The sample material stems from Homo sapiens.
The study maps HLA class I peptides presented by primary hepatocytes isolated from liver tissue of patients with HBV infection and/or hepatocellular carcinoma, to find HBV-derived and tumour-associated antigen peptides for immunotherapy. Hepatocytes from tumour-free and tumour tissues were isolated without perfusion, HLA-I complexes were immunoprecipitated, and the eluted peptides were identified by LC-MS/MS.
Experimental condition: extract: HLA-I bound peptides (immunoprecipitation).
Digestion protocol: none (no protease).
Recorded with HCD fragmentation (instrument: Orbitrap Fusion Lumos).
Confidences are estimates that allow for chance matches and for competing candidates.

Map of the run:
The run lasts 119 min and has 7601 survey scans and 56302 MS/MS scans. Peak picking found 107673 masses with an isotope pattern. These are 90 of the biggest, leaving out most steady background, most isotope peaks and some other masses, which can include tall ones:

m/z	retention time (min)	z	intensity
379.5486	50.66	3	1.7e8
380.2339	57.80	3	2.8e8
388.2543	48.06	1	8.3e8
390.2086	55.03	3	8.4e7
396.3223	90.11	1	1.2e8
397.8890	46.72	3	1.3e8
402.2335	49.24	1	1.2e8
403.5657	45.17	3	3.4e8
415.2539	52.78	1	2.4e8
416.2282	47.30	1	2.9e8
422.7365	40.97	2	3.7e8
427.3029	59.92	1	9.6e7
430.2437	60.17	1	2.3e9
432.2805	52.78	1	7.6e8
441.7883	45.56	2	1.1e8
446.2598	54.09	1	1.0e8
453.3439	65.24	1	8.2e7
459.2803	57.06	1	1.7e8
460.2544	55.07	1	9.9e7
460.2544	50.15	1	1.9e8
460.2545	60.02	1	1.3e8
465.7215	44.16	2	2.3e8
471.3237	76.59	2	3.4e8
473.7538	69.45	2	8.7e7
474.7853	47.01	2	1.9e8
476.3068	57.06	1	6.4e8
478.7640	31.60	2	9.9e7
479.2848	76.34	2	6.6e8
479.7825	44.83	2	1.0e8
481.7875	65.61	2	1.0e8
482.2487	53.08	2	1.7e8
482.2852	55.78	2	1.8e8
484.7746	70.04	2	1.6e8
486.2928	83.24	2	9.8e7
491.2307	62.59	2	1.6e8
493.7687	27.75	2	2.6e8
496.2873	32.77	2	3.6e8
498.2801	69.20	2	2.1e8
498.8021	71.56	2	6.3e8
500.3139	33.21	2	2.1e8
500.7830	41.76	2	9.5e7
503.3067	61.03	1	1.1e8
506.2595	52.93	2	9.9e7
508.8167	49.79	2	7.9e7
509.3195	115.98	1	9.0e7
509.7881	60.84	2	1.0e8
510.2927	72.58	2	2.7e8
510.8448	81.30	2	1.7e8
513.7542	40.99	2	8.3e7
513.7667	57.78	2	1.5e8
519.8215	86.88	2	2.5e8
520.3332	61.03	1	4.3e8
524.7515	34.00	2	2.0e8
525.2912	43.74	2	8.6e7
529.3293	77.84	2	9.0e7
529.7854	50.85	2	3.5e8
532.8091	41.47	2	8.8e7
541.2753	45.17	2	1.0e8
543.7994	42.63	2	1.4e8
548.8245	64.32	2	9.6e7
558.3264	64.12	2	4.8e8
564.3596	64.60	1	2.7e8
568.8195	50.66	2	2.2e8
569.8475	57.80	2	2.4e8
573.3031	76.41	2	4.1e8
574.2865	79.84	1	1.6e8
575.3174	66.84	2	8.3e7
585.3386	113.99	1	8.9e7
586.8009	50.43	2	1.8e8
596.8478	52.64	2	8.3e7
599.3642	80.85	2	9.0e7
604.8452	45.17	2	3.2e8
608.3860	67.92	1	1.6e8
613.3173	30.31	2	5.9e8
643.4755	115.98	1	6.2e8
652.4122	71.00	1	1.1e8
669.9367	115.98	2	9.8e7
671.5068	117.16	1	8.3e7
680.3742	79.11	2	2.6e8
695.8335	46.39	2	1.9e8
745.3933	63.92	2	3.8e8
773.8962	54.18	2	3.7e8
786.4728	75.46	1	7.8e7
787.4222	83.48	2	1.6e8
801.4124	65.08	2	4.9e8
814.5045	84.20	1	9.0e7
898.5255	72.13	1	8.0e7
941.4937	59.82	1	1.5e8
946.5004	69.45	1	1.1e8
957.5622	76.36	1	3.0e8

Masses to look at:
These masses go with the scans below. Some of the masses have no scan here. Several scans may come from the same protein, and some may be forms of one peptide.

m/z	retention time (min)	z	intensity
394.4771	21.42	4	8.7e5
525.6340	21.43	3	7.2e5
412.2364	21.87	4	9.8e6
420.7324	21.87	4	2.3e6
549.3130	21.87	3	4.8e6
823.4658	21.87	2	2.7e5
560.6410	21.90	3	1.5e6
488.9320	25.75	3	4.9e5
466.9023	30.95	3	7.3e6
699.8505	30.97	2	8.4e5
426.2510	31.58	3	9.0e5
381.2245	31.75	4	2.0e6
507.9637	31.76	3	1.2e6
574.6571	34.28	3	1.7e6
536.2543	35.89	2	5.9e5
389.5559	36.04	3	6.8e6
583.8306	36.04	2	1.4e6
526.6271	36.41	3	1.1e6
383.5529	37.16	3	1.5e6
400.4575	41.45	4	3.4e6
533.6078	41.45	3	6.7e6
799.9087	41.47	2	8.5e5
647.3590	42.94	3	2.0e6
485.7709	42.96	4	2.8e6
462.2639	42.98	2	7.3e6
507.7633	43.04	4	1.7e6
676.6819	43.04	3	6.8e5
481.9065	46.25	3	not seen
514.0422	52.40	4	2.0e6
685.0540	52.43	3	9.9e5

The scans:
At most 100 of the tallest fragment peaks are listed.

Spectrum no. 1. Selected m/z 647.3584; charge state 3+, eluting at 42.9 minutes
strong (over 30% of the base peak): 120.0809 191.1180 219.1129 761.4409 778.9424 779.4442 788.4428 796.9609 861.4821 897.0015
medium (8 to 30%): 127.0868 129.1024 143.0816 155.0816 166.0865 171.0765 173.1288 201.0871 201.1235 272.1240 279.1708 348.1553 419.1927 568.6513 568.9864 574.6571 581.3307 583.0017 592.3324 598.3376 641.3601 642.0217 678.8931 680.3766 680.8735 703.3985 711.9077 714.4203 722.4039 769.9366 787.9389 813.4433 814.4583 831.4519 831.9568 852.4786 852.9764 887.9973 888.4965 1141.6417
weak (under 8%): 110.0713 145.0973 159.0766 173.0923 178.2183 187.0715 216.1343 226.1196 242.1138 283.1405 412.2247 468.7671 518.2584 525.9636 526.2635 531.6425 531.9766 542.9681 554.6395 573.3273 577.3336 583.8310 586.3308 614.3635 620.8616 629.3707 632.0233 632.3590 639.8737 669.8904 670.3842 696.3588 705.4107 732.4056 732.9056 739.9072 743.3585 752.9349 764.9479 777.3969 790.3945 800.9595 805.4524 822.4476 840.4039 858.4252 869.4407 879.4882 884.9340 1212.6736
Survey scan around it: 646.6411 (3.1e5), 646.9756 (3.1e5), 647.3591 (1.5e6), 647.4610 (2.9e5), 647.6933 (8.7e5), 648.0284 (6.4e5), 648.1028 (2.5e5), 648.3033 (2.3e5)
Best match: FAEAVQKSRKVDSKSLF
Certainty: 99%
Assignments: 166.0865 -> y1, 279.1708 -> y2, 581.3307 -> y5, 696.3588 -> y6, 583.8310 -> y10++, 711.9077 -> y12++, 761.4409 -> y13++, 796.9609 -> y14++, 531.6425 -> y14+++, 861.4821 -> y15++, 574.6571 -> y15+++, 897.0015 -> y16++, 598.3376 -> y16+++, 219.1129 -> b2, 348.1553 -> b3, 419.1927 -> b4, 518.2584 -> b5, 573.3273 -> b10++, 680.3766 -> b12++, 787.9389 -> b14++, 831.4519 -> b15++, 887.9973 -> b16++, 703.3985 -> y12-NH3++, 752.9349 -> y13-NH3++, 788.4428 -> y14-NH3++, 852.4786 -> y15-H2O++, 852.9764 -> y15-NH3++, 822.4476 -> b15-H2O++, 879.4882 -> b16-NH3++, 191.1180 -> a2, 641.3601 -> p-H2O+++, 173.0923 -> internal-AE-CO, 173.1288 -> internal-SL-CO, 201.0871 -> internal-AE, 201.1235 -> internal-SL, 216.1343 -> internal-KS, 272.1240 -> internal-AEA, 120.0809 -> immonium F, 531.9766 -> y14+++ M+1, 680.8735 -> b12++ M+1, 831.9568 -> b15++ M+1, 888.4965 -> b16++ M+1

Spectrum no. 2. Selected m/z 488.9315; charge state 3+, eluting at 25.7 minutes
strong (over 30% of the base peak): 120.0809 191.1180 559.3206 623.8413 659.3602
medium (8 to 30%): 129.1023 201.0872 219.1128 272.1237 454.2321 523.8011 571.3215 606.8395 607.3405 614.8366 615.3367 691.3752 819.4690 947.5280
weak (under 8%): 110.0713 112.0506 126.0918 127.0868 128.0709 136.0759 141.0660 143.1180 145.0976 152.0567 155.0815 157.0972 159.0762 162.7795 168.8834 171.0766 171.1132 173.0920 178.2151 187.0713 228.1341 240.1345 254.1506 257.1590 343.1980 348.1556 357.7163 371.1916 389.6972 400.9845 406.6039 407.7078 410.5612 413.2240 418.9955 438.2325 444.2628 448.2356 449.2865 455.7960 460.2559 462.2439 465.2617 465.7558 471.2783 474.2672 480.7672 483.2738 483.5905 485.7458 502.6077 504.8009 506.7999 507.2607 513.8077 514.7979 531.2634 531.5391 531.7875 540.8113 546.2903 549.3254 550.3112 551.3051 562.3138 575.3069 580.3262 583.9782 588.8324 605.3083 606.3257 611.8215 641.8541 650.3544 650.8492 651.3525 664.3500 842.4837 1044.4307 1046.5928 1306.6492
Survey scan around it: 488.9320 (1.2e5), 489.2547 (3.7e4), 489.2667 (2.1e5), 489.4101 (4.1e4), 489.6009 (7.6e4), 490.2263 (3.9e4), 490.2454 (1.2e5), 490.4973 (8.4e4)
Against scan 1, this peptide measures about 475.28 Da lighter. Shared peaks include that scan's b2 and b3. Moved by the same mass, divided by the ion's charge: that scan's y12++ to 474.2672 (y8++ here), y13++ to 523.8011 (y9++ here), y14++ to 559.3206 (y10++ here), y15++ to 623.8413 (y11++ here), y16++ to 659.3602 (y12++ here).
Best match: FAEAVQKSRKVDS
Certainty: 99%
Assignments: 448.2356 -> y4, 691.3752 -> y6, 819.4690 -> y7, 947.5280 -> y8, 474.2672 -> y8++, 1046.5928 -> y9, 523.8011 -> y9++, 559.3206 -> y10++, 623.8413 -> y11++, 659.3602 -> y12++, 219.1128 -> b2, 348.1556 -> b3, 465.2617 -> y8-H2O++, 465.7558 -> y8-NH3++, 514.7979 -> y9-H2O++, 550.3112 -> y10-H2O++, 614.8366 -> y11-H2O++, 650.3544 -> y12-H2O++, 650.8492 -> y12-NH3++, 191.1180 -> a2, 143.1180 -> internal-AV-CO, 171.1132 -> internal-AV, 173.0920 -> internal-AE-CO, 201.0872 -> internal-AE, 228.1341 -> internal-VQ, 257.1590 -> internal-QK, 272.1237 -> internal-AEA, 343.1980 -> internal-KVD, 371.1916 -> internal-AEAV, 120.0809 -> immonium F, 615.3367 -> y11-H2O++ M+1, 651.3525 -> y12-NH3++ M+1

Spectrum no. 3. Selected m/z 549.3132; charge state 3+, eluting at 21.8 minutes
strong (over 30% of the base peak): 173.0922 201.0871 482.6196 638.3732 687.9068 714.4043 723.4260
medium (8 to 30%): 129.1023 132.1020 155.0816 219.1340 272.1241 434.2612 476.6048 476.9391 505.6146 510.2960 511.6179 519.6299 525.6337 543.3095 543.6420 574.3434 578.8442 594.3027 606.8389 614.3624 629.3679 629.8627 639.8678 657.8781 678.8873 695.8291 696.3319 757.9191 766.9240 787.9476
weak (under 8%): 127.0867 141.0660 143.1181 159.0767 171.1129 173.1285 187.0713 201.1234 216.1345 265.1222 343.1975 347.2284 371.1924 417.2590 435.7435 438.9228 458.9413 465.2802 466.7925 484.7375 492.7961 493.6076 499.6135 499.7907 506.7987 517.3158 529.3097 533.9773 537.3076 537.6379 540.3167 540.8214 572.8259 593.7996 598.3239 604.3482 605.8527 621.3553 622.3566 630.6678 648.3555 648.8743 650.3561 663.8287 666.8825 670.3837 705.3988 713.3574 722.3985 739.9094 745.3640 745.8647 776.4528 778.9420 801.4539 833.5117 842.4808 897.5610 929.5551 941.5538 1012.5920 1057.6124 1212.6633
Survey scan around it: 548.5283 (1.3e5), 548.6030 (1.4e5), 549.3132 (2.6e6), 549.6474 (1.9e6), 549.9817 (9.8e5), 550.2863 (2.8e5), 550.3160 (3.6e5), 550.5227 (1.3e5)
Best match: AEAVQKSRKVDSKSL
Certainty: 99%
Assignments: 132.1020 -> y1, 219.1340 -> y2, 347.2284 -> y3, 434.2612 -> y4, 648.3555 -> y6, 776.4528 -> y7, 510.2960 -> y9++, 574.3434 -> y10++, 638.3732 -> y11++, 687.9068 -> y12++, 458.9413 -> y12+++, 723.4260 -> y13++, 482.6196 -> y13+++, 787.9476 -> y14++, 525.6337 -> y14+++, 201.0871 -> b2, 272.1241 -> b3, 371.1924 -> b4, 435.7435 -> b8++, 499.7907 -> b9++, 1212.6633 -> b11, 606.8389 -> b11++, 650.3561 -> b12++, 714.4043 -> b13++, 757.9191 -> b14++, 201.1234 -> y2-H2O, 629.3679 -> y11-H2O++, 629.8627 -> y11-NH3++, 778.9420 -> y14-H2O++, 540.3167 -> b10-H2O++, 598.3239 -> b11-NH3++, 705.3988 -> b13-H2O++, 173.0922 -> a2, 343.1975 -> a4, 543.3095 -> p-H2O+++, 543.6420 -> p-NH3+++, 143.1181 -> internal-AV-CO, 171.1129 -> internal-AV, 216.1345 -> internal-KS

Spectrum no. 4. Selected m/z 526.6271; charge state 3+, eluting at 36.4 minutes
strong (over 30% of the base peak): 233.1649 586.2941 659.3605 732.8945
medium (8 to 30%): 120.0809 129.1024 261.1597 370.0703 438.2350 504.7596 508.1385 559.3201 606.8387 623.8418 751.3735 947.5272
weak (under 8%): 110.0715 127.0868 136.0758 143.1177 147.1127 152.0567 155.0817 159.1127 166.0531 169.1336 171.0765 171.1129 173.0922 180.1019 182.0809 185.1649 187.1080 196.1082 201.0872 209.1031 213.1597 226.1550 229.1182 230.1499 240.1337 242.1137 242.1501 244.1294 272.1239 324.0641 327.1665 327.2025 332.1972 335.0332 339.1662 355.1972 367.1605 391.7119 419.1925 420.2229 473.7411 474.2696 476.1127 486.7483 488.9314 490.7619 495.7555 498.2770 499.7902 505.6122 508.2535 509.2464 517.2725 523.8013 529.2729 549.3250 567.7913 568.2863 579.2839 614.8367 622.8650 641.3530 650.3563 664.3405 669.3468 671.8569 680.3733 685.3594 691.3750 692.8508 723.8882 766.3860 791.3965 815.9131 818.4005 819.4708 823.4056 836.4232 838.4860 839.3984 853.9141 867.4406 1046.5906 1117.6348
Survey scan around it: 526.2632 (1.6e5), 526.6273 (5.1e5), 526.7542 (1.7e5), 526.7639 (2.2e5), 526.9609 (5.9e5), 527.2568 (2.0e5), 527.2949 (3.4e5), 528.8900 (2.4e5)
Compared with scan 2, the neutral mass is about 113.09 Da heavier. The peaks in common include scan 2's y7, y8, y8++, y9, y9++, y10++, y11++ and y12++. Moved by the same mass: scan 2's b2 to 332.1972 (b3 here).
Best match: LFAEAVQKSRKVDS
Certainty: 99%
Assignments: 691.3750 -> y6, 819.4708 -> y7, 947.5272 -> y8, 474.2696 -> y8++, 1046.5906 -> y9, 523.8013 -> y9++, 1117.6348 -> y10, 559.3201 -> y10++, 623.8418 -> y11++, 659.3605 -> y12++, 732.8945 -> y13++, 488.9314 -> y13+++, 261.1597 -> b2, 332.1972 -> b3, 614.8367 -> y11-H2O++, 650.3563 -> y12-H2O++, 723.8882 -> y13-H2O++, 233.1649 -> a2, 143.1177 -> internal-AV-CO, 171.1129 -> internal-AV, 173.0922 -> internal-AE-CO, 201.0872 -> internal-AE, 272.1239 -> internal-AEA, 419.1925 -> internal-FAEA, 120.0809 -> immonium F

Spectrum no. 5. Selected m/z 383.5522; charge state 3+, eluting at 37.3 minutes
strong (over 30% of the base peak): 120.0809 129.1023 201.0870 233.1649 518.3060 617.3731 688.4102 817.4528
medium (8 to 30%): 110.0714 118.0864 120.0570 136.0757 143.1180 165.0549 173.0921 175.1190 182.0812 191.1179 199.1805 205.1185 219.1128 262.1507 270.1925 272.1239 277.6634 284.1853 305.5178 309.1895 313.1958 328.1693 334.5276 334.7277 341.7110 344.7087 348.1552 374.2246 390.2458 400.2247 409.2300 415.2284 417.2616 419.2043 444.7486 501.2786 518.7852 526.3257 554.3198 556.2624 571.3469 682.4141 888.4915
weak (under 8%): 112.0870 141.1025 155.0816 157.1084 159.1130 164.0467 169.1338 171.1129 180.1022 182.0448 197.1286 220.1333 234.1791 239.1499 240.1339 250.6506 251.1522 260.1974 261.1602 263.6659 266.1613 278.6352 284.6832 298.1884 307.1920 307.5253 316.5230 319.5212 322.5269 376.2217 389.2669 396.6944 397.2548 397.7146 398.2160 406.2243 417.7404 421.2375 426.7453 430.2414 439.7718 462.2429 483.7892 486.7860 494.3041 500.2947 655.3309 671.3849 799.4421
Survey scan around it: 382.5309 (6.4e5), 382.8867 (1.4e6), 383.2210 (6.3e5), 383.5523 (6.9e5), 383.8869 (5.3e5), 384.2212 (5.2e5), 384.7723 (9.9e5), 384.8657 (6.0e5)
Relative to scan 4, the neutral mass is about 429.22 Da lighter. Recurring here: scan 4's b2. Moved by the same mass, divided by the ion's charge: scan 4's y6 to 262.1507 (y2 here), y7 to 390.2458 (y3 here), y8 to 518.3060 (y4 here), y9 to 617.3731 (y5 here), y9++ to 309.1895 (y5++ here).
Best match: LFAEAVQKSR
Certainty: 99%
Assignments: 175.1190 -> y1, 262.1507 -> y2, 390.2458 -> y3, 518.3060 -> y4, 617.3731 -> y5, 309.1895 -> y5++, 688.4102 -> y6, 344.7087 -> y6++, 817.4528 -> y7, 409.2300 -> y7++, 888.4915 -> y8, 444.7486 -> y8++, 261.1602 -> b2, 157.1084 -> y1-H2O, 500.2947 -> y4-H2O, 501.2786 -> y4-NH3, 250.6506 -> y4-H2O++, 671.3849 -> y6-NH3, 799.4421 -> y7-H2O, 400.2247 -> y7-H2O++, 233.1649 -> a2, 143.1180 -> internal-AV-CO, 171.1129 -> internal-AV, 173.0921 -> internal-AE-CO, 191.1179 -> internal-FA-CO, 201.0870 -> internal-AE, 219.1128 -> internal-FA, 272.1239 -> internal-AEA, 348.1552 -> internal-FAE, 112.0870 -> immonium R-NH3, 120.0809 -> immonium F

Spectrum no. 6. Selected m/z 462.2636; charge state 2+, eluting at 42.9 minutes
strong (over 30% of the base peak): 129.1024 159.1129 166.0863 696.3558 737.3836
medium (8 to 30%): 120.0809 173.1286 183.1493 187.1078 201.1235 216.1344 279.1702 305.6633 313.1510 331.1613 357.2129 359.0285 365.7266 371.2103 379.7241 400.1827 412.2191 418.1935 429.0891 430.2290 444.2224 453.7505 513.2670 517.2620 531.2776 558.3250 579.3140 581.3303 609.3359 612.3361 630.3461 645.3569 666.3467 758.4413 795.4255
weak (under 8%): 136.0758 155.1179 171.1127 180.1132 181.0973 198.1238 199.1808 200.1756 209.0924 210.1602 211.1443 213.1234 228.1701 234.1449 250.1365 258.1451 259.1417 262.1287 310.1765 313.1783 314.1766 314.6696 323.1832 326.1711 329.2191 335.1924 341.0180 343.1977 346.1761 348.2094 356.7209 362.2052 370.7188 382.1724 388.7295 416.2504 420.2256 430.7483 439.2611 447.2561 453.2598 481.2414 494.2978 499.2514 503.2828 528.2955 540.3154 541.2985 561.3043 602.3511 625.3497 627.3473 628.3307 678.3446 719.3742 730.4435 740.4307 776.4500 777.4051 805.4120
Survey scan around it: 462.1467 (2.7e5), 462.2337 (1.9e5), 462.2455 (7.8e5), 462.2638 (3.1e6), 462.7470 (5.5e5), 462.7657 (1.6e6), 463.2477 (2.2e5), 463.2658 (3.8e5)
Against scan 1, the neutral mass is about 1016.54 Da lighter. Shared peaks include scan 1's y1, y2, y5 and y6. Shifted by that mass, divided by the ion's charge: scan 1's b15++ to 323.1832 (b6++ here), b16++ to 379.7241 (b7++ here).
Best match: KVDSKSLF
Certainty: 99%
Assignments: 166.0863 -> y1, 279.1702 -> y2, 494.2978 -> y4, 581.3303 -> y5, 696.3558 -> y6, 795.4255 -> y7, 228.1701 -> b2, 343.1977 -> b3, 430.2290 -> b4, 558.3250 -> b5, 645.3569 -> b6, 323.1832 -> b6++, 758.4413 -> b7, 379.7241 -> b7++, 678.3446 -> y6-H2O, 210.1602 -> b2-H2O, 211.1443 -> b2-NH3, 326.1711 -> b3-NH3, 412.2191 -> b4-H2O, 540.3154 -> b5-H2O, 541.2985 -> b5-NH3, 627.3473 -> b6-H2O, 628.3307 -> b6-NH3, 314.1766 -> b6-H2O++, 314.6696 -> b6-NH3++, 740.4307 -> b7-H2O, 370.7188 -> b7-H2O++, 371.2103 -> b7-NH3++, 200.1756 -> a2, 730.4435 -> a7, 453.2598 -> p-H2O++, 453.7505 -> p-NH3++, 313.1510 -> internal-DSK-H2O, 329.2191 -> internal-KSL, 331.1613 -> internal-DSK, 416.2504 -> internal-SKSL, 418.1935 -> internal-DSKS, 120.0809 -> immonium F

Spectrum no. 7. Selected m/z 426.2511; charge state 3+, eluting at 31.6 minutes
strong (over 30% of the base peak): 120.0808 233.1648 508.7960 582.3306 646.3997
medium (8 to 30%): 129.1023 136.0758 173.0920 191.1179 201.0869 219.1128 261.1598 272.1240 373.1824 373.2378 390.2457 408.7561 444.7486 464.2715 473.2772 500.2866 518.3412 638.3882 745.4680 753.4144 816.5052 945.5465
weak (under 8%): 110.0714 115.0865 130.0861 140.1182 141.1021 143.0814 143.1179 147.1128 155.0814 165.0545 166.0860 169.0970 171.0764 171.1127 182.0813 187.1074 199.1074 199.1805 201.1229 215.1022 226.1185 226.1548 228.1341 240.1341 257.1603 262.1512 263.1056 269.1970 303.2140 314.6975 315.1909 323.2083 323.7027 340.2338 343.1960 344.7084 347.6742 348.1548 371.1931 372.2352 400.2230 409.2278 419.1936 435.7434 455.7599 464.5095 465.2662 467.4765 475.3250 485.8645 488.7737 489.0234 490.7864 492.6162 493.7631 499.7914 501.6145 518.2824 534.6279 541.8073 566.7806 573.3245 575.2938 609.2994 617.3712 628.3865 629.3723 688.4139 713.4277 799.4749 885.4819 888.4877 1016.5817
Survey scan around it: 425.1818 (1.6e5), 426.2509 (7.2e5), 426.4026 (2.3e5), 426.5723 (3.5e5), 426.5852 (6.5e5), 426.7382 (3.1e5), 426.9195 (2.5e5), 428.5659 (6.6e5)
Compared with scan 5, the neutral mass is about 128.10 Da heavier. The peaks in common include scan 5's b2. Shifted by that mass: scan 5's y1 to 303.2140 (y2 here), y2 to 390.2457 (y3 here), y3 to 518.3412 (y4 here), y4 to 646.3997 (y5 here), y5 to 745.4680 (y6 here).
Best match: LFAEAVQKSRK
Certainty: 99%
Assignments: 147.1128 -> y1, 303.2140 -> y2, 390.2457 -> y3, 518.3412 -> y4, 646.3997 -> y5, 323.7027 -> y5++, 745.4680 -> y6, 373.2378 -> y6++, 816.5052 -> y7, 408.7561 -> y7++, 945.5465 -> y8, 473.2772 -> y8++, 1016.5817 -> y9, 508.7960 -> y9++, 582.3306 -> y10++, 261.1598 -> b2, 129.1023 -> y1-H2O, 130.0861 -> y1-NH3, 372.2352 -> y3-H2O, 628.3865 -> y5-H2O, 629.3723 -> y5-NH3, 314.6975 -> y5-H2O++, 315.1909 -> y5-NH3++, 799.4749 -> y7-NH3, 464.2715 -> y8-H2O++, 499.7914 -> y9-H2O++, 500.2866 -> y9-NH3++, 573.3245 -> y10-H2O++, 435.7434 -> b8-NH3++, 233.1648 -> a2, 143.1179 -> internal-AV-CO, 171.1127 -> internal-AV, 173.0920 -> internal-AE-CO, 191.1179 -> internal-FA-CO, 201.0869 -> internal-AE, 219.1128 -> internal-FA, 228.1341 -> internal-VQ, 257.1603 -> internal-QK, 272.1240 -> internal-AEA, 348.1548 -> internal-FAE, 371.1931 -> internal-AEAV, 419.1936 -> internal-FAEA, 120.0808 -> immonium F

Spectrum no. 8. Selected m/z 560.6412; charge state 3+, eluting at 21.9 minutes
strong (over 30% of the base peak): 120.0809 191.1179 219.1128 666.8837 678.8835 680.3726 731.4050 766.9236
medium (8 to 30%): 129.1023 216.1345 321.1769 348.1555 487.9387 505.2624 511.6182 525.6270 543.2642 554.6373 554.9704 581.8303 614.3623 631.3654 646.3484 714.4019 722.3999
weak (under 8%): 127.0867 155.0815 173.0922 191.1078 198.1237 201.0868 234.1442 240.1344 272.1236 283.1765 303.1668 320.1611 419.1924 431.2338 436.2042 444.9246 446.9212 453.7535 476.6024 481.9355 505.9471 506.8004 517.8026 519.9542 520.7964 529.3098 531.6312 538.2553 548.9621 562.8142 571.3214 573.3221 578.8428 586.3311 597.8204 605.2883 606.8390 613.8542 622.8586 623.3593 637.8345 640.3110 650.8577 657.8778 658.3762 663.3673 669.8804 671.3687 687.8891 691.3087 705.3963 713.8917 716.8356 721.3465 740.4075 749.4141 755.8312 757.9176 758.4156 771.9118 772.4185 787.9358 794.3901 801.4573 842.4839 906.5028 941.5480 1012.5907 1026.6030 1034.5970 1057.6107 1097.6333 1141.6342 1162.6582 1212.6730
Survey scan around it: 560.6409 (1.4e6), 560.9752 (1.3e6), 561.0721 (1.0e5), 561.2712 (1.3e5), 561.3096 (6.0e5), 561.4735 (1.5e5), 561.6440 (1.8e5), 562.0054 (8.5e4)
Compared with scan 2, this peptide measures about 215.13 Da heavier. Shared peaks include that scan's b2 and b3. Moved by the same mass, divided by the ion's charge: scan 2's y4 to 663.3673 (y6 here), y6 to 906.5028 (y8 here), y7 to 1034.5970 (y9 here), y8 to 1162.6582 (y10 here), y8++ to 581.8303 (y10++ here).
Best match: FAEAVQKSRKVDSKS
Certainty: 99%
Assignments: 234.1442 -> y2, 321.1769 -> y3, 436.2042 -> y4, 663.3673 -> y6, 906.5028 -> y8, 453.7535 -> y8++, 1034.5970 -> y9, 517.8026 -> y9++, 1162.6582 -> y10, 581.8303 -> y10++, 631.3654 -> y11++, 666.8837 -> y12++, 444.9246 -> y12+++, 731.4050 -> y13++, 487.9387 -> y13+++, 766.9236 -> y14++, 511.6182 -> y14+++, 219.1128 -> b2, 348.1555 -> b3, 419.1924 -> b4, 573.3221 -> b10++, 622.8586 -> b11++, 680.3726 -> b12++, 787.9358 -> b14++, 216.1345 -> y2-H2O, 303.1668 -> y3-H2O, 801.4573 -> y7-H2O, 657.8778 -> y12-H2O++, 658.3762 -> y12-NH3++, 722.3999 -> y13-H2O++, 757.9176 -> y14-H2O++, 758.4156 -> y14-NH3++, 613.8542 -> b11-H2O++, 671.3687 -> b12-H2O++, 191.1179 -> a2, 320.1611 -> a3, 554.6373 -> p-H2O+++, 554.9704 -> p-NH3+++, 173.0922 -> internal-AE-CO, 201.0868 -> internal-AE, 272.1236 -> internal-AEA, 120.0809 -> immonium F, 623.3593 -> b11++ M+1

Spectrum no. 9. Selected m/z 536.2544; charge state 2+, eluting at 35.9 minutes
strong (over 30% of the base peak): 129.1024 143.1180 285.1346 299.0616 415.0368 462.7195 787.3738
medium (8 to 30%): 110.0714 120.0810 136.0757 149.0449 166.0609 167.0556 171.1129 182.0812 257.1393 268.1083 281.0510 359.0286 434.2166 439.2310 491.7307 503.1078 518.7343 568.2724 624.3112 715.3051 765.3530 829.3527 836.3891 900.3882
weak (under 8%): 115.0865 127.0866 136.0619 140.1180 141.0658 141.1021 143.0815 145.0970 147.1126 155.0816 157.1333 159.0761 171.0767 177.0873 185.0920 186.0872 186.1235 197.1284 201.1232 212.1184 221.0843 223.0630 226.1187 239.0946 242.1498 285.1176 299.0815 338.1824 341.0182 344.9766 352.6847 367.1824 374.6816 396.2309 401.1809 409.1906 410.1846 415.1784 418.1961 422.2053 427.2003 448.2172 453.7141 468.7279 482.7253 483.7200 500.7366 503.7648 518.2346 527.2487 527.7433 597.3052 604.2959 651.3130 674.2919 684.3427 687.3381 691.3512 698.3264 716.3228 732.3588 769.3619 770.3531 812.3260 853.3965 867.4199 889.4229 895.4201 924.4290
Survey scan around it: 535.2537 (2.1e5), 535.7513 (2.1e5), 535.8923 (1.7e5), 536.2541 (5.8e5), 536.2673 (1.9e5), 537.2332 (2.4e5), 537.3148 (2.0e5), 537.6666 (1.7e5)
Best match: FHYRQYSA
Certainty: 98%
Assignments: 177.0873 -> y2, 624.3112 -> y5, 787.3738 -> y6, 924.4290 -> y7, 462.7195 -> y7++, 285.1346 -> b2, 604.2959 -> b4, 732.3588 -> b5, 895.4201 -> b6, 448.2172 -> b6++, 491.7307 -> b7++, 159.0761 -> y2-H2O, 769.3619 -> y6-H2O, 770.3531 -> y6-NH3, 453.7141 -> y7-H2O++, 482.7253 -> b7-H2O++, 257.1393 -> a2, 527.2487 -> p-H2O++, 527.7433 -> p-NH3++, 110.0714 -> immonium H, 120.0810 -> immonium F, 136.0757 -> immonium Y

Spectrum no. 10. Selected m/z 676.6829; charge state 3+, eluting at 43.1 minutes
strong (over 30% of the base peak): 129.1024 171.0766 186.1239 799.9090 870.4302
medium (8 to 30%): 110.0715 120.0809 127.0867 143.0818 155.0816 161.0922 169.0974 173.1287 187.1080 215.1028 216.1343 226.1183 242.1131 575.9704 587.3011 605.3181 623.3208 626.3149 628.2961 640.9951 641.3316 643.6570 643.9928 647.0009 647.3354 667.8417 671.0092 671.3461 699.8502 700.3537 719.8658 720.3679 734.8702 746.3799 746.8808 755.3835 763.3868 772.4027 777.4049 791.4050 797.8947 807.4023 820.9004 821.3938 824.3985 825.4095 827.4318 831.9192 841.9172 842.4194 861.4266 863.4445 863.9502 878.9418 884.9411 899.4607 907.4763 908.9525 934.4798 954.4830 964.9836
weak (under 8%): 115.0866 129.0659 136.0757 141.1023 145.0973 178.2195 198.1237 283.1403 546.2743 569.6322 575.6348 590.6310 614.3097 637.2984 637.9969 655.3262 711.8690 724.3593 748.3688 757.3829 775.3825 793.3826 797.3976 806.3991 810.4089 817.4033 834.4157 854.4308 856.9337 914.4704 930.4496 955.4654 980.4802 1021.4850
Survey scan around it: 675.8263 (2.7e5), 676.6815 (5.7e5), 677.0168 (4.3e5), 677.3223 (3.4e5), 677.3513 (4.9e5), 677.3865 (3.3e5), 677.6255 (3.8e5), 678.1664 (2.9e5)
Best match: VDSKSLFHYRQYSAGKAA
Certainty: 99%
Assignments: 161.0922 -> y2, 145.0973 -> y3++, 626.3149 -> y11++, 699.8502 -> y12++, 799.9090 -> y14++, 863.9502 -> y15++, 907.4763 -> y16++, 605.3181 -> y16+++, 964.9836 -> y17++, 643.6570 -> y17+++, 215.1028 -> b2, 914.4704 -> b8, 806.3991 -> b13++, 841.9172 -> b14++, 870.4302 -> b15++, 934.4798 -> b16++, 143.0818 -> y2-H2O, 797.3976 -> b13-H2O++, 861.4266 -> b15-H2O++, 187.1080 -> a2, 671.0092 -> p-NH3+++, 110.0715 -> immonium H, 120.0809 -> immonium F, 136.0757 -> immonium Y, 643.9928 -> y17+++ M+1, 671.3461 -> p-NH3+++ M+1, 700.3537 -> y12++ M+1, 797.8947 -> b13-H2O++ M+1, 842.4194 -> b14++ M+1

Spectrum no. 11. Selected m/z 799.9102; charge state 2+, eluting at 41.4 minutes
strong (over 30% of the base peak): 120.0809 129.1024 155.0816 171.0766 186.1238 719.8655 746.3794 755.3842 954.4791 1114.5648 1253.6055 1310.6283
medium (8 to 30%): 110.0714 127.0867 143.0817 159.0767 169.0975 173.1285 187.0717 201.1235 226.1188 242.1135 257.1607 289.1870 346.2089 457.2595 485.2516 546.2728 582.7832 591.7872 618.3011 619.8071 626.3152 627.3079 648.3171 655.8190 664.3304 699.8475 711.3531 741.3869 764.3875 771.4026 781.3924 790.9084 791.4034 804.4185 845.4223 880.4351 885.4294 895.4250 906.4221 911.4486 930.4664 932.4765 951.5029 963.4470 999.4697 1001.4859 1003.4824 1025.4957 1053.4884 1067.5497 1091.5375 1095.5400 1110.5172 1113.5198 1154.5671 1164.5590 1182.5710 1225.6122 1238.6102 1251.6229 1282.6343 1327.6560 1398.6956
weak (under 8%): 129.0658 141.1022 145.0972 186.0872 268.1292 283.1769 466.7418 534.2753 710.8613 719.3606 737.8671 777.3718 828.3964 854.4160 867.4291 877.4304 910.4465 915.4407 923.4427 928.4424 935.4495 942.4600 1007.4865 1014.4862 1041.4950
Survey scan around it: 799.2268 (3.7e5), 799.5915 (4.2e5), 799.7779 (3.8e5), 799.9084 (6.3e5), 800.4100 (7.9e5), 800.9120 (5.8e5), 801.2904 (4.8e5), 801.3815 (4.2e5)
Relative to scan 10, this peptide measures about 429.22 Da lighter. Shared peaks include that scan's y11++ and y12++. Shifted by that mass, divided by the ion's charge: that scan's b8 to 485.2516 (b4 here), b13++ to 591.7872 (b9++ here), b14++ to 627.3079 (b10++ here), b15++ to 655.8190 (b11++ here), b16++ to 719.8655 (b12++ here).
Best match: SLFHYRQYSAGKAA
Certainty: 99%
Assignments: 289.1870 -> y3, 346.2089 -> y4, 951.5029 -> y9, 1114.5648 -> y10, 1251.6229 -> y11, 626.3152 -> y11++, 1398.6956 -> y12, 699.8475 -> y12++, 201.1235 -> b2, 485.2516 -> b4, 648.3171 -> b5, 804.4185 -> b6, 932.4765 -> b7, 466.7418 -> b7++, 1095.5400 -> b8, 1182.5710 -> b9, 591.7872 -> b9++, 1253.6055 -> b10, 627.3079 -> b10++, 1310.6283 -> b11, 655.8190 -> b11++, 719.8655 -> b12++, 755.3842 -> b13++, 143.0817 -> y2-H2O, 915.4407 -> b7-NH3, 1164.5590 -> b9-H2O, 582.7832 -> b9-H2O++, 618.3011 -> b10-H2O++, 710.8613 -> b12-H2O++, 711.3531 -> b12-NH3++, 746.3794 -> b13-H2O++, 173.1285 -> a2, 457.2595 -> a4, 1067.5497 -> a8, 1225.6122 -> a10, 1282.6343 -> a11, 790.9084 -> p-H2O++, 129.0658 -> internal-AG, 159.0767 -> internal-SA, 186.1238 -> internal-GK, 257.1607 -> internal-AGK, 110.0714 -> immonium H, 120.0809 -> immonium F

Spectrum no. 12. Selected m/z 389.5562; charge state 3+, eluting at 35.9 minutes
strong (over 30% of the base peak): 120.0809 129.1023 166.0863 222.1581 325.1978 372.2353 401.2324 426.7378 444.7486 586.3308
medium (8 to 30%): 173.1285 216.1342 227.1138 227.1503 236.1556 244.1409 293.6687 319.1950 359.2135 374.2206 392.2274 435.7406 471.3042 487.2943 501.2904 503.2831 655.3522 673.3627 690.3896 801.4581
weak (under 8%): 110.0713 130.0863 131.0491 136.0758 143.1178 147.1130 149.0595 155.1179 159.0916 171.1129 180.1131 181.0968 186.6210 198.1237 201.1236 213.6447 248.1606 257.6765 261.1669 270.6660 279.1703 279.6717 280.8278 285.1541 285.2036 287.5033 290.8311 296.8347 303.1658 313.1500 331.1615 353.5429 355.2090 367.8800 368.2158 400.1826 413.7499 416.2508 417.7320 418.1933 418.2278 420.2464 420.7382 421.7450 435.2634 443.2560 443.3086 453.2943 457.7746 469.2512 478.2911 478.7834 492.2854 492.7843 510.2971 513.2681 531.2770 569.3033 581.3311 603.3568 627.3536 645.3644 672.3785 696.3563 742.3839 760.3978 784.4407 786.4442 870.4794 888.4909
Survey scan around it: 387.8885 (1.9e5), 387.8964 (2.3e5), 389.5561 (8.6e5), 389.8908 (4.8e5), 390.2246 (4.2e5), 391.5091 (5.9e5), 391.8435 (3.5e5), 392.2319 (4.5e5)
Compared with scan 6, this peptide measures about 243.13 Da heavier. Recurring here: scan 6's y1, y2, y5 and y6. Moved by the same mass: that scan's b2 to 471.3042 (b4 here), b3 to 586.3308 (b5 here), b4 to 673.3627 (b6 here), b5 to 801.4581 (b7 here), b6 to 888.4909 (b8 here).
Best match: SRKVDSKSLF
Certainty: 99%
Assignments: 166.0863 -> y1, 279.1703 -> y2, 581.3311 -> y5, 696.3563 -> y6, 244.1409 -> b2, 372.2353 -> b3, 186.6210 -> b3++, 471.3042 -> b4, 236.1556 -> b4++, 586.3308 -> b5, 293.6687 -> b5++, 673.3627 -> b6, 801.4581 -> b7, 401.2324 -> b7++, 888.4909 -> b8, 444.7486 -> b8++, 501.2904 -> b9++, 227.1138 -> b2-NH3, 355.2090 -> b3-NH3, 453.2943 -> b4-H2O, 227.1503 -> b4-H2O++, 569.3033 -> b5-NH3, 285.1541 -> b5-NH3++, 655.3522 -> b6-H2O, 392.2274 -> b7-H2O++, 870.4794 -> b8-H2O, 435.7406 -> b8-H2O++, 492.2854 -> b9-H2O++, 443.3086 -> a4, 645.3644 -> a6, 173.1285 -> internal-SL-CO, 198.1237 -> internal-SK-H2O, 201.1236 -> internal-SL, 216.1342 -> internal-SK, 285.2036 -> internal-RK, 303.1658 -> internal-SKS, 313.1500 -> internal-DSK-H2O, 331.1615 -> internal-DSK, 416.2508 -> internal-SKSL, 418.1933 -> internal-DSKS, 120.0809 -> immonium F, 492.7843 -> b9-H2O++ M+1

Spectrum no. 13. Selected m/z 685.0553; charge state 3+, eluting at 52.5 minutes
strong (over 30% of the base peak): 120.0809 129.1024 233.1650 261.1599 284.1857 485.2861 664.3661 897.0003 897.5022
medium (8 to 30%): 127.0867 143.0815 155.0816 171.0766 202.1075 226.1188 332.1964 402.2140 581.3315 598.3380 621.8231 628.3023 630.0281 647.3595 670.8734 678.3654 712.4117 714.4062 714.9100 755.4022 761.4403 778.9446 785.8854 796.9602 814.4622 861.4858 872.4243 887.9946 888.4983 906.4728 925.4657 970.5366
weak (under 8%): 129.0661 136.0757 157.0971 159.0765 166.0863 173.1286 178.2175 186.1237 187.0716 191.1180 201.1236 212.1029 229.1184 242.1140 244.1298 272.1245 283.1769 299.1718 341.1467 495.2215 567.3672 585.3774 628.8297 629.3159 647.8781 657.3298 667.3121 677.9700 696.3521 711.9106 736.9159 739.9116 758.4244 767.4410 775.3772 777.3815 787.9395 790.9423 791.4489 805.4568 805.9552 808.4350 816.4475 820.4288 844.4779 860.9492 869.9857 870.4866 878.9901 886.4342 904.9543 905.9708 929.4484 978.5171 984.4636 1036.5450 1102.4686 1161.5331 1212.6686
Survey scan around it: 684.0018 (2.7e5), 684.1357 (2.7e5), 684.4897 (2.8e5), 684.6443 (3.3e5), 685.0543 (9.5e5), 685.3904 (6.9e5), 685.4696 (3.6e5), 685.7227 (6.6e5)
Compared with scan 1, the neutral mass is about 113.09 Da heavier. The peaks in common include scan 1's y5, y6, y12++, y13++, y14++, y15++, y16++ and y16+++. Shifted by that mass, divided by the ion's charge: scan 1's b2 to 332.1964 (b3 here), b12++ to 736.9159 (b13++ here), b14++ to 844.4779 (b15++ here), b15++ to 887.9946 (b16++ here).
Best match: LFAEAVQKSRKVDSKSLF
Certainty: 99%
Assignments: 166.0863 -> y1, 581.3315 -> y5, 696.3521 -> y6, 647.8781 -> y11++, 711.9106 -> y12++, 761.4403 -> y13++, 796.9602 -> y14++, 861.4858 -> y15++, 897.0003 -> y16++, 598.3380 -> y16+++, 970.5366 -> y17++, 647.3595 -> y17+++, 261.1599 -> b2, 332.1964 -> b3, 736.9159 -> b13++, 844.4779 -> b15++, 887.9946 -> b16++, 878.9901 -> b16-H2O++, 233.1650 -> a2, 272.1245 -> internal-AEA, 299.1718 -> internal-AVQ, 120.0809 -> immonium F, 712.4117 -> y12++ M+1, 888.4983 -> b16++ M+1, 897.5022 -> y16++ M+1

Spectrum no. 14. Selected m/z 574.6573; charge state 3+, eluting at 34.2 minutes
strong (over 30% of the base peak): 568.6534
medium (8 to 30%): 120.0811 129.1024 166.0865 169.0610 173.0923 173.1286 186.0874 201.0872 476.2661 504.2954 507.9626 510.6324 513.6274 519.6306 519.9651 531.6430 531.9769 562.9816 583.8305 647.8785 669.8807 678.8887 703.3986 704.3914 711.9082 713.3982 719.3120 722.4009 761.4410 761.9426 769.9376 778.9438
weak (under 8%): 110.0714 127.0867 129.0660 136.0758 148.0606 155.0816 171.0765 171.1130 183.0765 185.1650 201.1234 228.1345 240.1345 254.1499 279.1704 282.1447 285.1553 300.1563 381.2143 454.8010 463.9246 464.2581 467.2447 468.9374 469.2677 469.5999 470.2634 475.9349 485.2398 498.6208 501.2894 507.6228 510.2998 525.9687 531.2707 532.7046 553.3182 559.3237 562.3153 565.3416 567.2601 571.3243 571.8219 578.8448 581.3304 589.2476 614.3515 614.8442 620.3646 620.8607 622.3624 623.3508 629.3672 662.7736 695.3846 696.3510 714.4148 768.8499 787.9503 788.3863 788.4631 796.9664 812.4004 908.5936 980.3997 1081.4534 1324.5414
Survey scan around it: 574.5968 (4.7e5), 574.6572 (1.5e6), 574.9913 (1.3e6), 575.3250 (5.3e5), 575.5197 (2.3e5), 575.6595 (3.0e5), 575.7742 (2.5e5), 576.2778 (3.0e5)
Relative to scan 1, the neutral mass is about 218.10 Da lighter. Shared peaks include that scan's y2, y5, y6, y10++, y12++, y13++, y14++ and y14+++. Moved by the same mass, divided by the ion's charge: scan 1's b4 to 201.0872 (b2 here), b5 to 300.1563 (b3 here), b12++ to 571.3243 (b10++ here), b14++ to 678.8887 (b12++ here), b15++ to 722.4009 (b13++ here).
Best match: EAVQKSRKVDSKSLF
Certainty: 99%
Assignments: 166.0865 -> y1, 279.1704 -> y2, 581.3304 -> y5, 696.3510 -> y6, 583.8305 -> y10++, 647.8785 -> y11++, 711.9082 -> y12++, 761.4410 -> y13++, 507.9626 -> y13+++, 796.9664 -> y14++, 531.6430 -> y14+++, 201.0872 -> b2, 300.1563 -> b3, 571.3243 -> b10++, 678.8887 -> b12++, 722.4009 -> b13++, 778.9438 -> b14++, 703.3986 -> y12-NH3++, 787.9503 -> y14-H2O++, 183.0765 -> b2-H2O, 282.1447 -> b3-H2O, 562.3153 -> b10-H2O++, 669.8807 -> b12-H2O++, 713.3982 -> b13-H2O++, 769.9376 -> b14-H2O++, 173.0923 -> a2, 568.6534 -> p-H2O+++, 171.1130 -> internal-AV, 173.1286 -> internal-SL-CO, 201.1234 -> internal-SL, 228.1345 -> internal-VQ, 120.0811 -> immonium F, 531.9769 -> y14+++ M+1, 761.9426 -> y13++ M+1

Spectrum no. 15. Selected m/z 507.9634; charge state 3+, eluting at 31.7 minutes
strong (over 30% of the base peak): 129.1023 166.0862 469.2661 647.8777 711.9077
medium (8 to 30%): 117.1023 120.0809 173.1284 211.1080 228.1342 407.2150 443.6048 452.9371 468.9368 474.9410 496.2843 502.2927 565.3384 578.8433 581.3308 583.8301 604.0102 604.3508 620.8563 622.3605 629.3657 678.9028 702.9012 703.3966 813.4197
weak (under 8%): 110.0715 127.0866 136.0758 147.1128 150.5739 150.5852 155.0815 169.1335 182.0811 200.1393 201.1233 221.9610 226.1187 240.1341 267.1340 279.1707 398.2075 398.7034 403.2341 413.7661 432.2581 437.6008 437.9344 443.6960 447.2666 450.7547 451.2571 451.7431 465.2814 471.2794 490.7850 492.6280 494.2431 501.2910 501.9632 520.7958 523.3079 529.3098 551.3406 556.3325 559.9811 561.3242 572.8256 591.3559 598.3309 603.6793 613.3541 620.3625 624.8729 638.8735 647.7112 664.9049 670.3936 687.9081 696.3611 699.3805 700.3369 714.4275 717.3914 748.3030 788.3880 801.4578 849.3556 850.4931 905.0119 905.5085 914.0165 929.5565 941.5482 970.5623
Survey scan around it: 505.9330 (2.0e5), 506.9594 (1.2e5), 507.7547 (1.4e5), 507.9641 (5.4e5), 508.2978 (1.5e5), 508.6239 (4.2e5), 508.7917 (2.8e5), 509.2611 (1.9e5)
Compared with scan 14, this peptide measures about 200.08 Da lighter. Shared peaks include that scan's y1, y2, y5, y6, y10++, y11++ and y12++. Shifted by that mass, divided by the ion's charge: scan 14's b10++ to 471.2794 (b8++ here), b12++ to 578.8433 (b10++ here), b13++ to 622.3605 (b11++ here), b14++ to 678.9028 (b12++ here).
Best match: VQKSRKVDSKSLF
Certainty: 99%
Assignments: 166.0862 -> y1, 279.1707 -> y2, 581.3308 -> y5, 696.3611 -> y6, 583.8301 -> y10++, 647.8777 -> y11++, 711.9077 -> y12++, 474.9410 -> y12+++, 228.1342 -> b2, 413.7661 -> b7++, 941.5482 -> b8, 471.2794 -> b8++, 578.8433 -> b10++, 622.3605 -> b11++, 678.9028 -> b12++, 905.5085 -> y8-H2O, 638.8735 -> y11-H2O++, 702.9012 -> y12-H2O++, 703.3966 -> y12-NH3++, 211.1080 -> b2-NH3, 613.3541 -> b11-H2O++, 670.3936 -> b12-NH3++, 200.1393 -> a2, 501.9632 -> p-H2O+++, 502.2927 -> p-NH3+++, 173.1284 -> internal-SL-CO, 201.1233 -> internal-SL, 120.0809 -> immonium F

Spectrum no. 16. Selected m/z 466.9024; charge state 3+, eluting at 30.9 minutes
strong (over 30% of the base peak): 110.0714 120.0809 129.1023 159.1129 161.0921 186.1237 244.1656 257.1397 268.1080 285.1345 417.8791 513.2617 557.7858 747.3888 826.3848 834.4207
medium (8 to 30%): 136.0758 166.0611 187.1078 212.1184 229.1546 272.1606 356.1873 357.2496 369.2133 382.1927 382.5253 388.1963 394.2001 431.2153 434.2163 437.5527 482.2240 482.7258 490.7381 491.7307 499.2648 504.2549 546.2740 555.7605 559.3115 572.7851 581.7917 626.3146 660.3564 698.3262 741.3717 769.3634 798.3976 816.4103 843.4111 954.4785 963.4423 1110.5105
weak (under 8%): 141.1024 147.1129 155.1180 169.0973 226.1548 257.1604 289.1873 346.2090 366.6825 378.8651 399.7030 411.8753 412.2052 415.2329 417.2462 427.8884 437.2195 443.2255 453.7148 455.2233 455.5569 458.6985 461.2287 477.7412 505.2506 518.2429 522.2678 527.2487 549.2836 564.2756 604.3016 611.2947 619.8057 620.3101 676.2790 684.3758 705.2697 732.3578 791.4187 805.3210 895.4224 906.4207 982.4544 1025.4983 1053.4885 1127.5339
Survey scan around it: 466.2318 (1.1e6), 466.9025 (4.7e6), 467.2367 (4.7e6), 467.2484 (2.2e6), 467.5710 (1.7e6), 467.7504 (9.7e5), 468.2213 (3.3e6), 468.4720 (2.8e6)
Compared with scan 11, the neutral mass is about 200.12 Da lighter. Shared peaks include scan 11's y3, y4 and y11++. Shifted by that mass, divided by the ion's charge: scan 11's b4 to 285.1345 (b2 here), b6 to 604.3016 (b4 here), b7 to 732.3578 (b5 here), b7++ to 366.6825 (b5++ here), b8 to 895.4224 (b6 here).
Best match: FHYRQYSAGKAA
Certainty: 99%
Assignments: 161.0921 -> y2, 289.1873 -> y3, 346.2090 -> y4, 417.2462 -> y5, 557.7858 -> y10++, 626.3146 -> y11++, 417.8791 -> y11+++, 285.1345 -> b2, 604.3016 -> b4, 732.3578 -> b5, 366.6825 -> b5++, 895.4224 -> b6, 982.4544 -> b7, 491.7307 -> b7++, 1053.4885 -> b8, 527.2487 -> b8++, 1110.5105 -> b9, 555.7605 -> b9++, 619.8057 -> b10++, 272.1606 -> y3-NH3, 482.7258 -> b7-H2O++, 518.2429 -> b8-H2O++, 611.2947 -> b10-NH3++, 257.1397 -> a2, 1025.4983 -> a8, 461.2287 -> p-NH3+++, 257.1604 -> internal-AGK, 110.0714 -> immonium H, 120.0809 -> immonium F, 136.0758 -> immonium Y, 620.3101 -> b10++ M+1
Further peaks fit a co-eluting peptide: VSSTSDLPK [z=2] - 147.1129 -> y1, 187.1078 -> b2, 244.1656 -> y2, 357.2496 -> y3, 559.3115 -> y5, 660.3564 -> y6, 747.3888 -> y7, 834.4207 -> y8

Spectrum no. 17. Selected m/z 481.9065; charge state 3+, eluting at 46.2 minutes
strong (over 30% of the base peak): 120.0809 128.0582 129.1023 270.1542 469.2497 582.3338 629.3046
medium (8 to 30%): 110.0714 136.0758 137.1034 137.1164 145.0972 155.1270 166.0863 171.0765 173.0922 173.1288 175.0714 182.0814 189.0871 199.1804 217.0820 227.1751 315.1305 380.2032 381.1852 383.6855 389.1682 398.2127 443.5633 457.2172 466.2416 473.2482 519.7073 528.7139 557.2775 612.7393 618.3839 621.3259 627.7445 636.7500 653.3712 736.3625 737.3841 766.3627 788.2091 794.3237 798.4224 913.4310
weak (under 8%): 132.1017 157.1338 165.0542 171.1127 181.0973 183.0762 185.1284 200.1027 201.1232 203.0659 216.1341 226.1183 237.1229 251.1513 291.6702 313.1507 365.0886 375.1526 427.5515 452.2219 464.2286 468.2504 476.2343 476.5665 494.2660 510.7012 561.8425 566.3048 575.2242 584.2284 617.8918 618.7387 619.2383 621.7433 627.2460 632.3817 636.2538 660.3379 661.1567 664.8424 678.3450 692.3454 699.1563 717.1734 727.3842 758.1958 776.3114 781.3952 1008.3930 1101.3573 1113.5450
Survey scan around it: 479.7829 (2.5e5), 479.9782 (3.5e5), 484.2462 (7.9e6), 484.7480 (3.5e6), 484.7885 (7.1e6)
Best match: DSKSLFHYRQY
Certainty: 99%
Assignments: 182.0814 -> y1, 466.2416 -> y3, 629.3046 -> y4, 766.3627 -> y5, 383.6855 -> y5++, 913.4310 -> y6, 457.2172 -> y6++, 1113.5450 -> y8, 557.2775 -> y8++, 621.3259 -> y9++, 664.8424 -> y10++, 443.5633 -> y10+++, 203.0659 -> b2, 166.0863 -> b3++, 678.3450 -> b6, 313.1507 -> b3-H2O, 660.3379 -> b6-H2O, 175.0714 -> a2, 476.2343 -> p-NH3+++, 110.0714 -> immonium H, 120.0809 -> immonium F, 136.0758 -> immonium Y, 476.5665 -> p-NH3+++ M+1

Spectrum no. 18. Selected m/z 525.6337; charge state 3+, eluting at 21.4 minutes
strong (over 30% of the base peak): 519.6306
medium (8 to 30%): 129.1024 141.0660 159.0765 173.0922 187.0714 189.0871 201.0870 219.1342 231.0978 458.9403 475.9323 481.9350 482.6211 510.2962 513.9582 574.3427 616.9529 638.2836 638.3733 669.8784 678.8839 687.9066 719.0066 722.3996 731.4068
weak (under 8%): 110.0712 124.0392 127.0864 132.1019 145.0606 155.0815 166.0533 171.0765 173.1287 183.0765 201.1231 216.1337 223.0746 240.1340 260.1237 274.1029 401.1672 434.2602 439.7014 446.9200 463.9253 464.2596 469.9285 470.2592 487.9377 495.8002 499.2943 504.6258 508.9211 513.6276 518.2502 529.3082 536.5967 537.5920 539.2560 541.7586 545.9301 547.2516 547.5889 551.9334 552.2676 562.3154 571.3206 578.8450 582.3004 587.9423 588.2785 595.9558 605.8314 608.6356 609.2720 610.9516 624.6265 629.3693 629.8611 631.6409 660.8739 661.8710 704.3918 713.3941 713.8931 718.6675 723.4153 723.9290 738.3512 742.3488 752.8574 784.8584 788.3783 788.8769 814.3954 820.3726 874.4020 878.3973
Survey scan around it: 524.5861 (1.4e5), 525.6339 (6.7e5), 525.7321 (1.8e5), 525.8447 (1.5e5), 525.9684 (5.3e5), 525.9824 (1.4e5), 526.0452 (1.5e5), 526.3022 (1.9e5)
Compared with scan 3, this peptide measures about 71.04 Da lighter. Shared peaks include scan 3's y2, y4, y9++, y10++, y11++, y12++, y12+++ and y13+++. Shifted by that mass, divided by the ion's charge: scan 3's b3 to 201.0870 (b2 here), b11++ to 571.3206 (b10++ here), b13++ to 678.8839 (b12++ here), b14++ to 722.3996 (b13++ here).
Best match: EAVQKSRKVDSKSL
Certainty: 99%
Assignments: 132.1019 -> y1, 219.1342 -> y2, 434.2602 -> y4, 510.2962 -> y9++, 574.3427 -> y10++, 638.3733 -> y11++, 687.9066 -> y12++, 458.9403 -> y12+++, 482.6211 -> y13+++, 201.0870 -> b2, 571.3206 -> b10++, 678.8839 -> b12++, 722.3996 -> b13++, 201.1231 -> y2-H2O, 629.3693 -> y11-H2O++, 629.8611 -> y11-NH3++, 183.0765 -> b2-H2O, 562.3154 -> b10-H2O++, 605.8314 -> b11-H2O++, 669.8784 -> b12-H2O++, 713.3941 -> b13-H2O++, 713.8931 -> b13-NH3++, 173.0922 -> a2, 519.6306 -> p-H2O+++, 216.1337 -> internal-KS

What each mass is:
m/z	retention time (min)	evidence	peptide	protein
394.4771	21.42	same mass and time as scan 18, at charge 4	EAVQKSRKVDSKSL	CPS1
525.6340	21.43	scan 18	EAVQKSRKVDSKSL	CPS1
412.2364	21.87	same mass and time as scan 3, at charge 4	AEAVQKSRKVDSKSL	CPS1
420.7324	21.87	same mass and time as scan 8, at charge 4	FAEAVQKSRKVDSKS	CPS1
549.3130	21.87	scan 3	AEAVQKSRKVDSKSL	CPS1
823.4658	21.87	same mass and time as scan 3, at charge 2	AEAVQKSRKVDSKSL	CPS1
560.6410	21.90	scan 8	FAEAVQKSRKVDSKS	CPS1
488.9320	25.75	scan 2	FAEAVQKSRKVDS	CPS1
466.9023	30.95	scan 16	FHYRQYSAGKAA	CPS1
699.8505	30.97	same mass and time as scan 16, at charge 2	FHYRQYSAGKAA	CPS1
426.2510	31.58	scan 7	LFAEAVQKSRK	CPS1
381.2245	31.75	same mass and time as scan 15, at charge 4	VQKSRKVDSKSLF	CPS1
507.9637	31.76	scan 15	VQKSRKVDSKSLF	CPS1
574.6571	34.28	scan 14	EAVQKSRKVDSKSLF	CPS1
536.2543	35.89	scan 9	FHYRQYSA	CPS1
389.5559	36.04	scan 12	SRKVDSKSLF	CPS1
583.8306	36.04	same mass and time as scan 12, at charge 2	SRKVDSKSLF	CPS1
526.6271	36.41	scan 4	LFAEAVQKSRKVDS	CPS1
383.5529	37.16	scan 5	LFAEAVQKSR	CPS1
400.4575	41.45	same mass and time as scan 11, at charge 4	SLFHYRQYSAGKAA	CPS1
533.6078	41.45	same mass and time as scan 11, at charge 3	SLFHYRQYSAGKAA	CPS1
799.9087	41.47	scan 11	SLFHYRQYSAGKAA	CPS1
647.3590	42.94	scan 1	FAEAVQKSRKVDSKSLF	CPS1
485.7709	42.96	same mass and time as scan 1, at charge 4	FAEAVQKSRKVDSKSLF	CPS1
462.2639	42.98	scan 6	KVDSKSLF	CPS1
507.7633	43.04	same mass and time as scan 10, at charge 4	VDSKSLFHYRQYSAGKAA	CPS1
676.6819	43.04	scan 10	VDSKSLFHYRQYSAGKAA	CPS1
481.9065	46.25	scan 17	DSKSLFHYRQY	CPS1
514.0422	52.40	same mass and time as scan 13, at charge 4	LFAEAVQKSRKVDSKSLF	CPS1
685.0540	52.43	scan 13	LFAEAVQKSRKVDSKSLF	CPS1

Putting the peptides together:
- Scans 1, 2, 3, 4, 5, 6, 7, 8, 9, 10, 11, 12, 13, 14, 15, 16, 17 and 18: 18 peptides of Carbamoyl-phosphate synthase [ammonia], mitochondrial (CPS1, P31327). These scans cover residues 1472-1500 of its 1500 residues.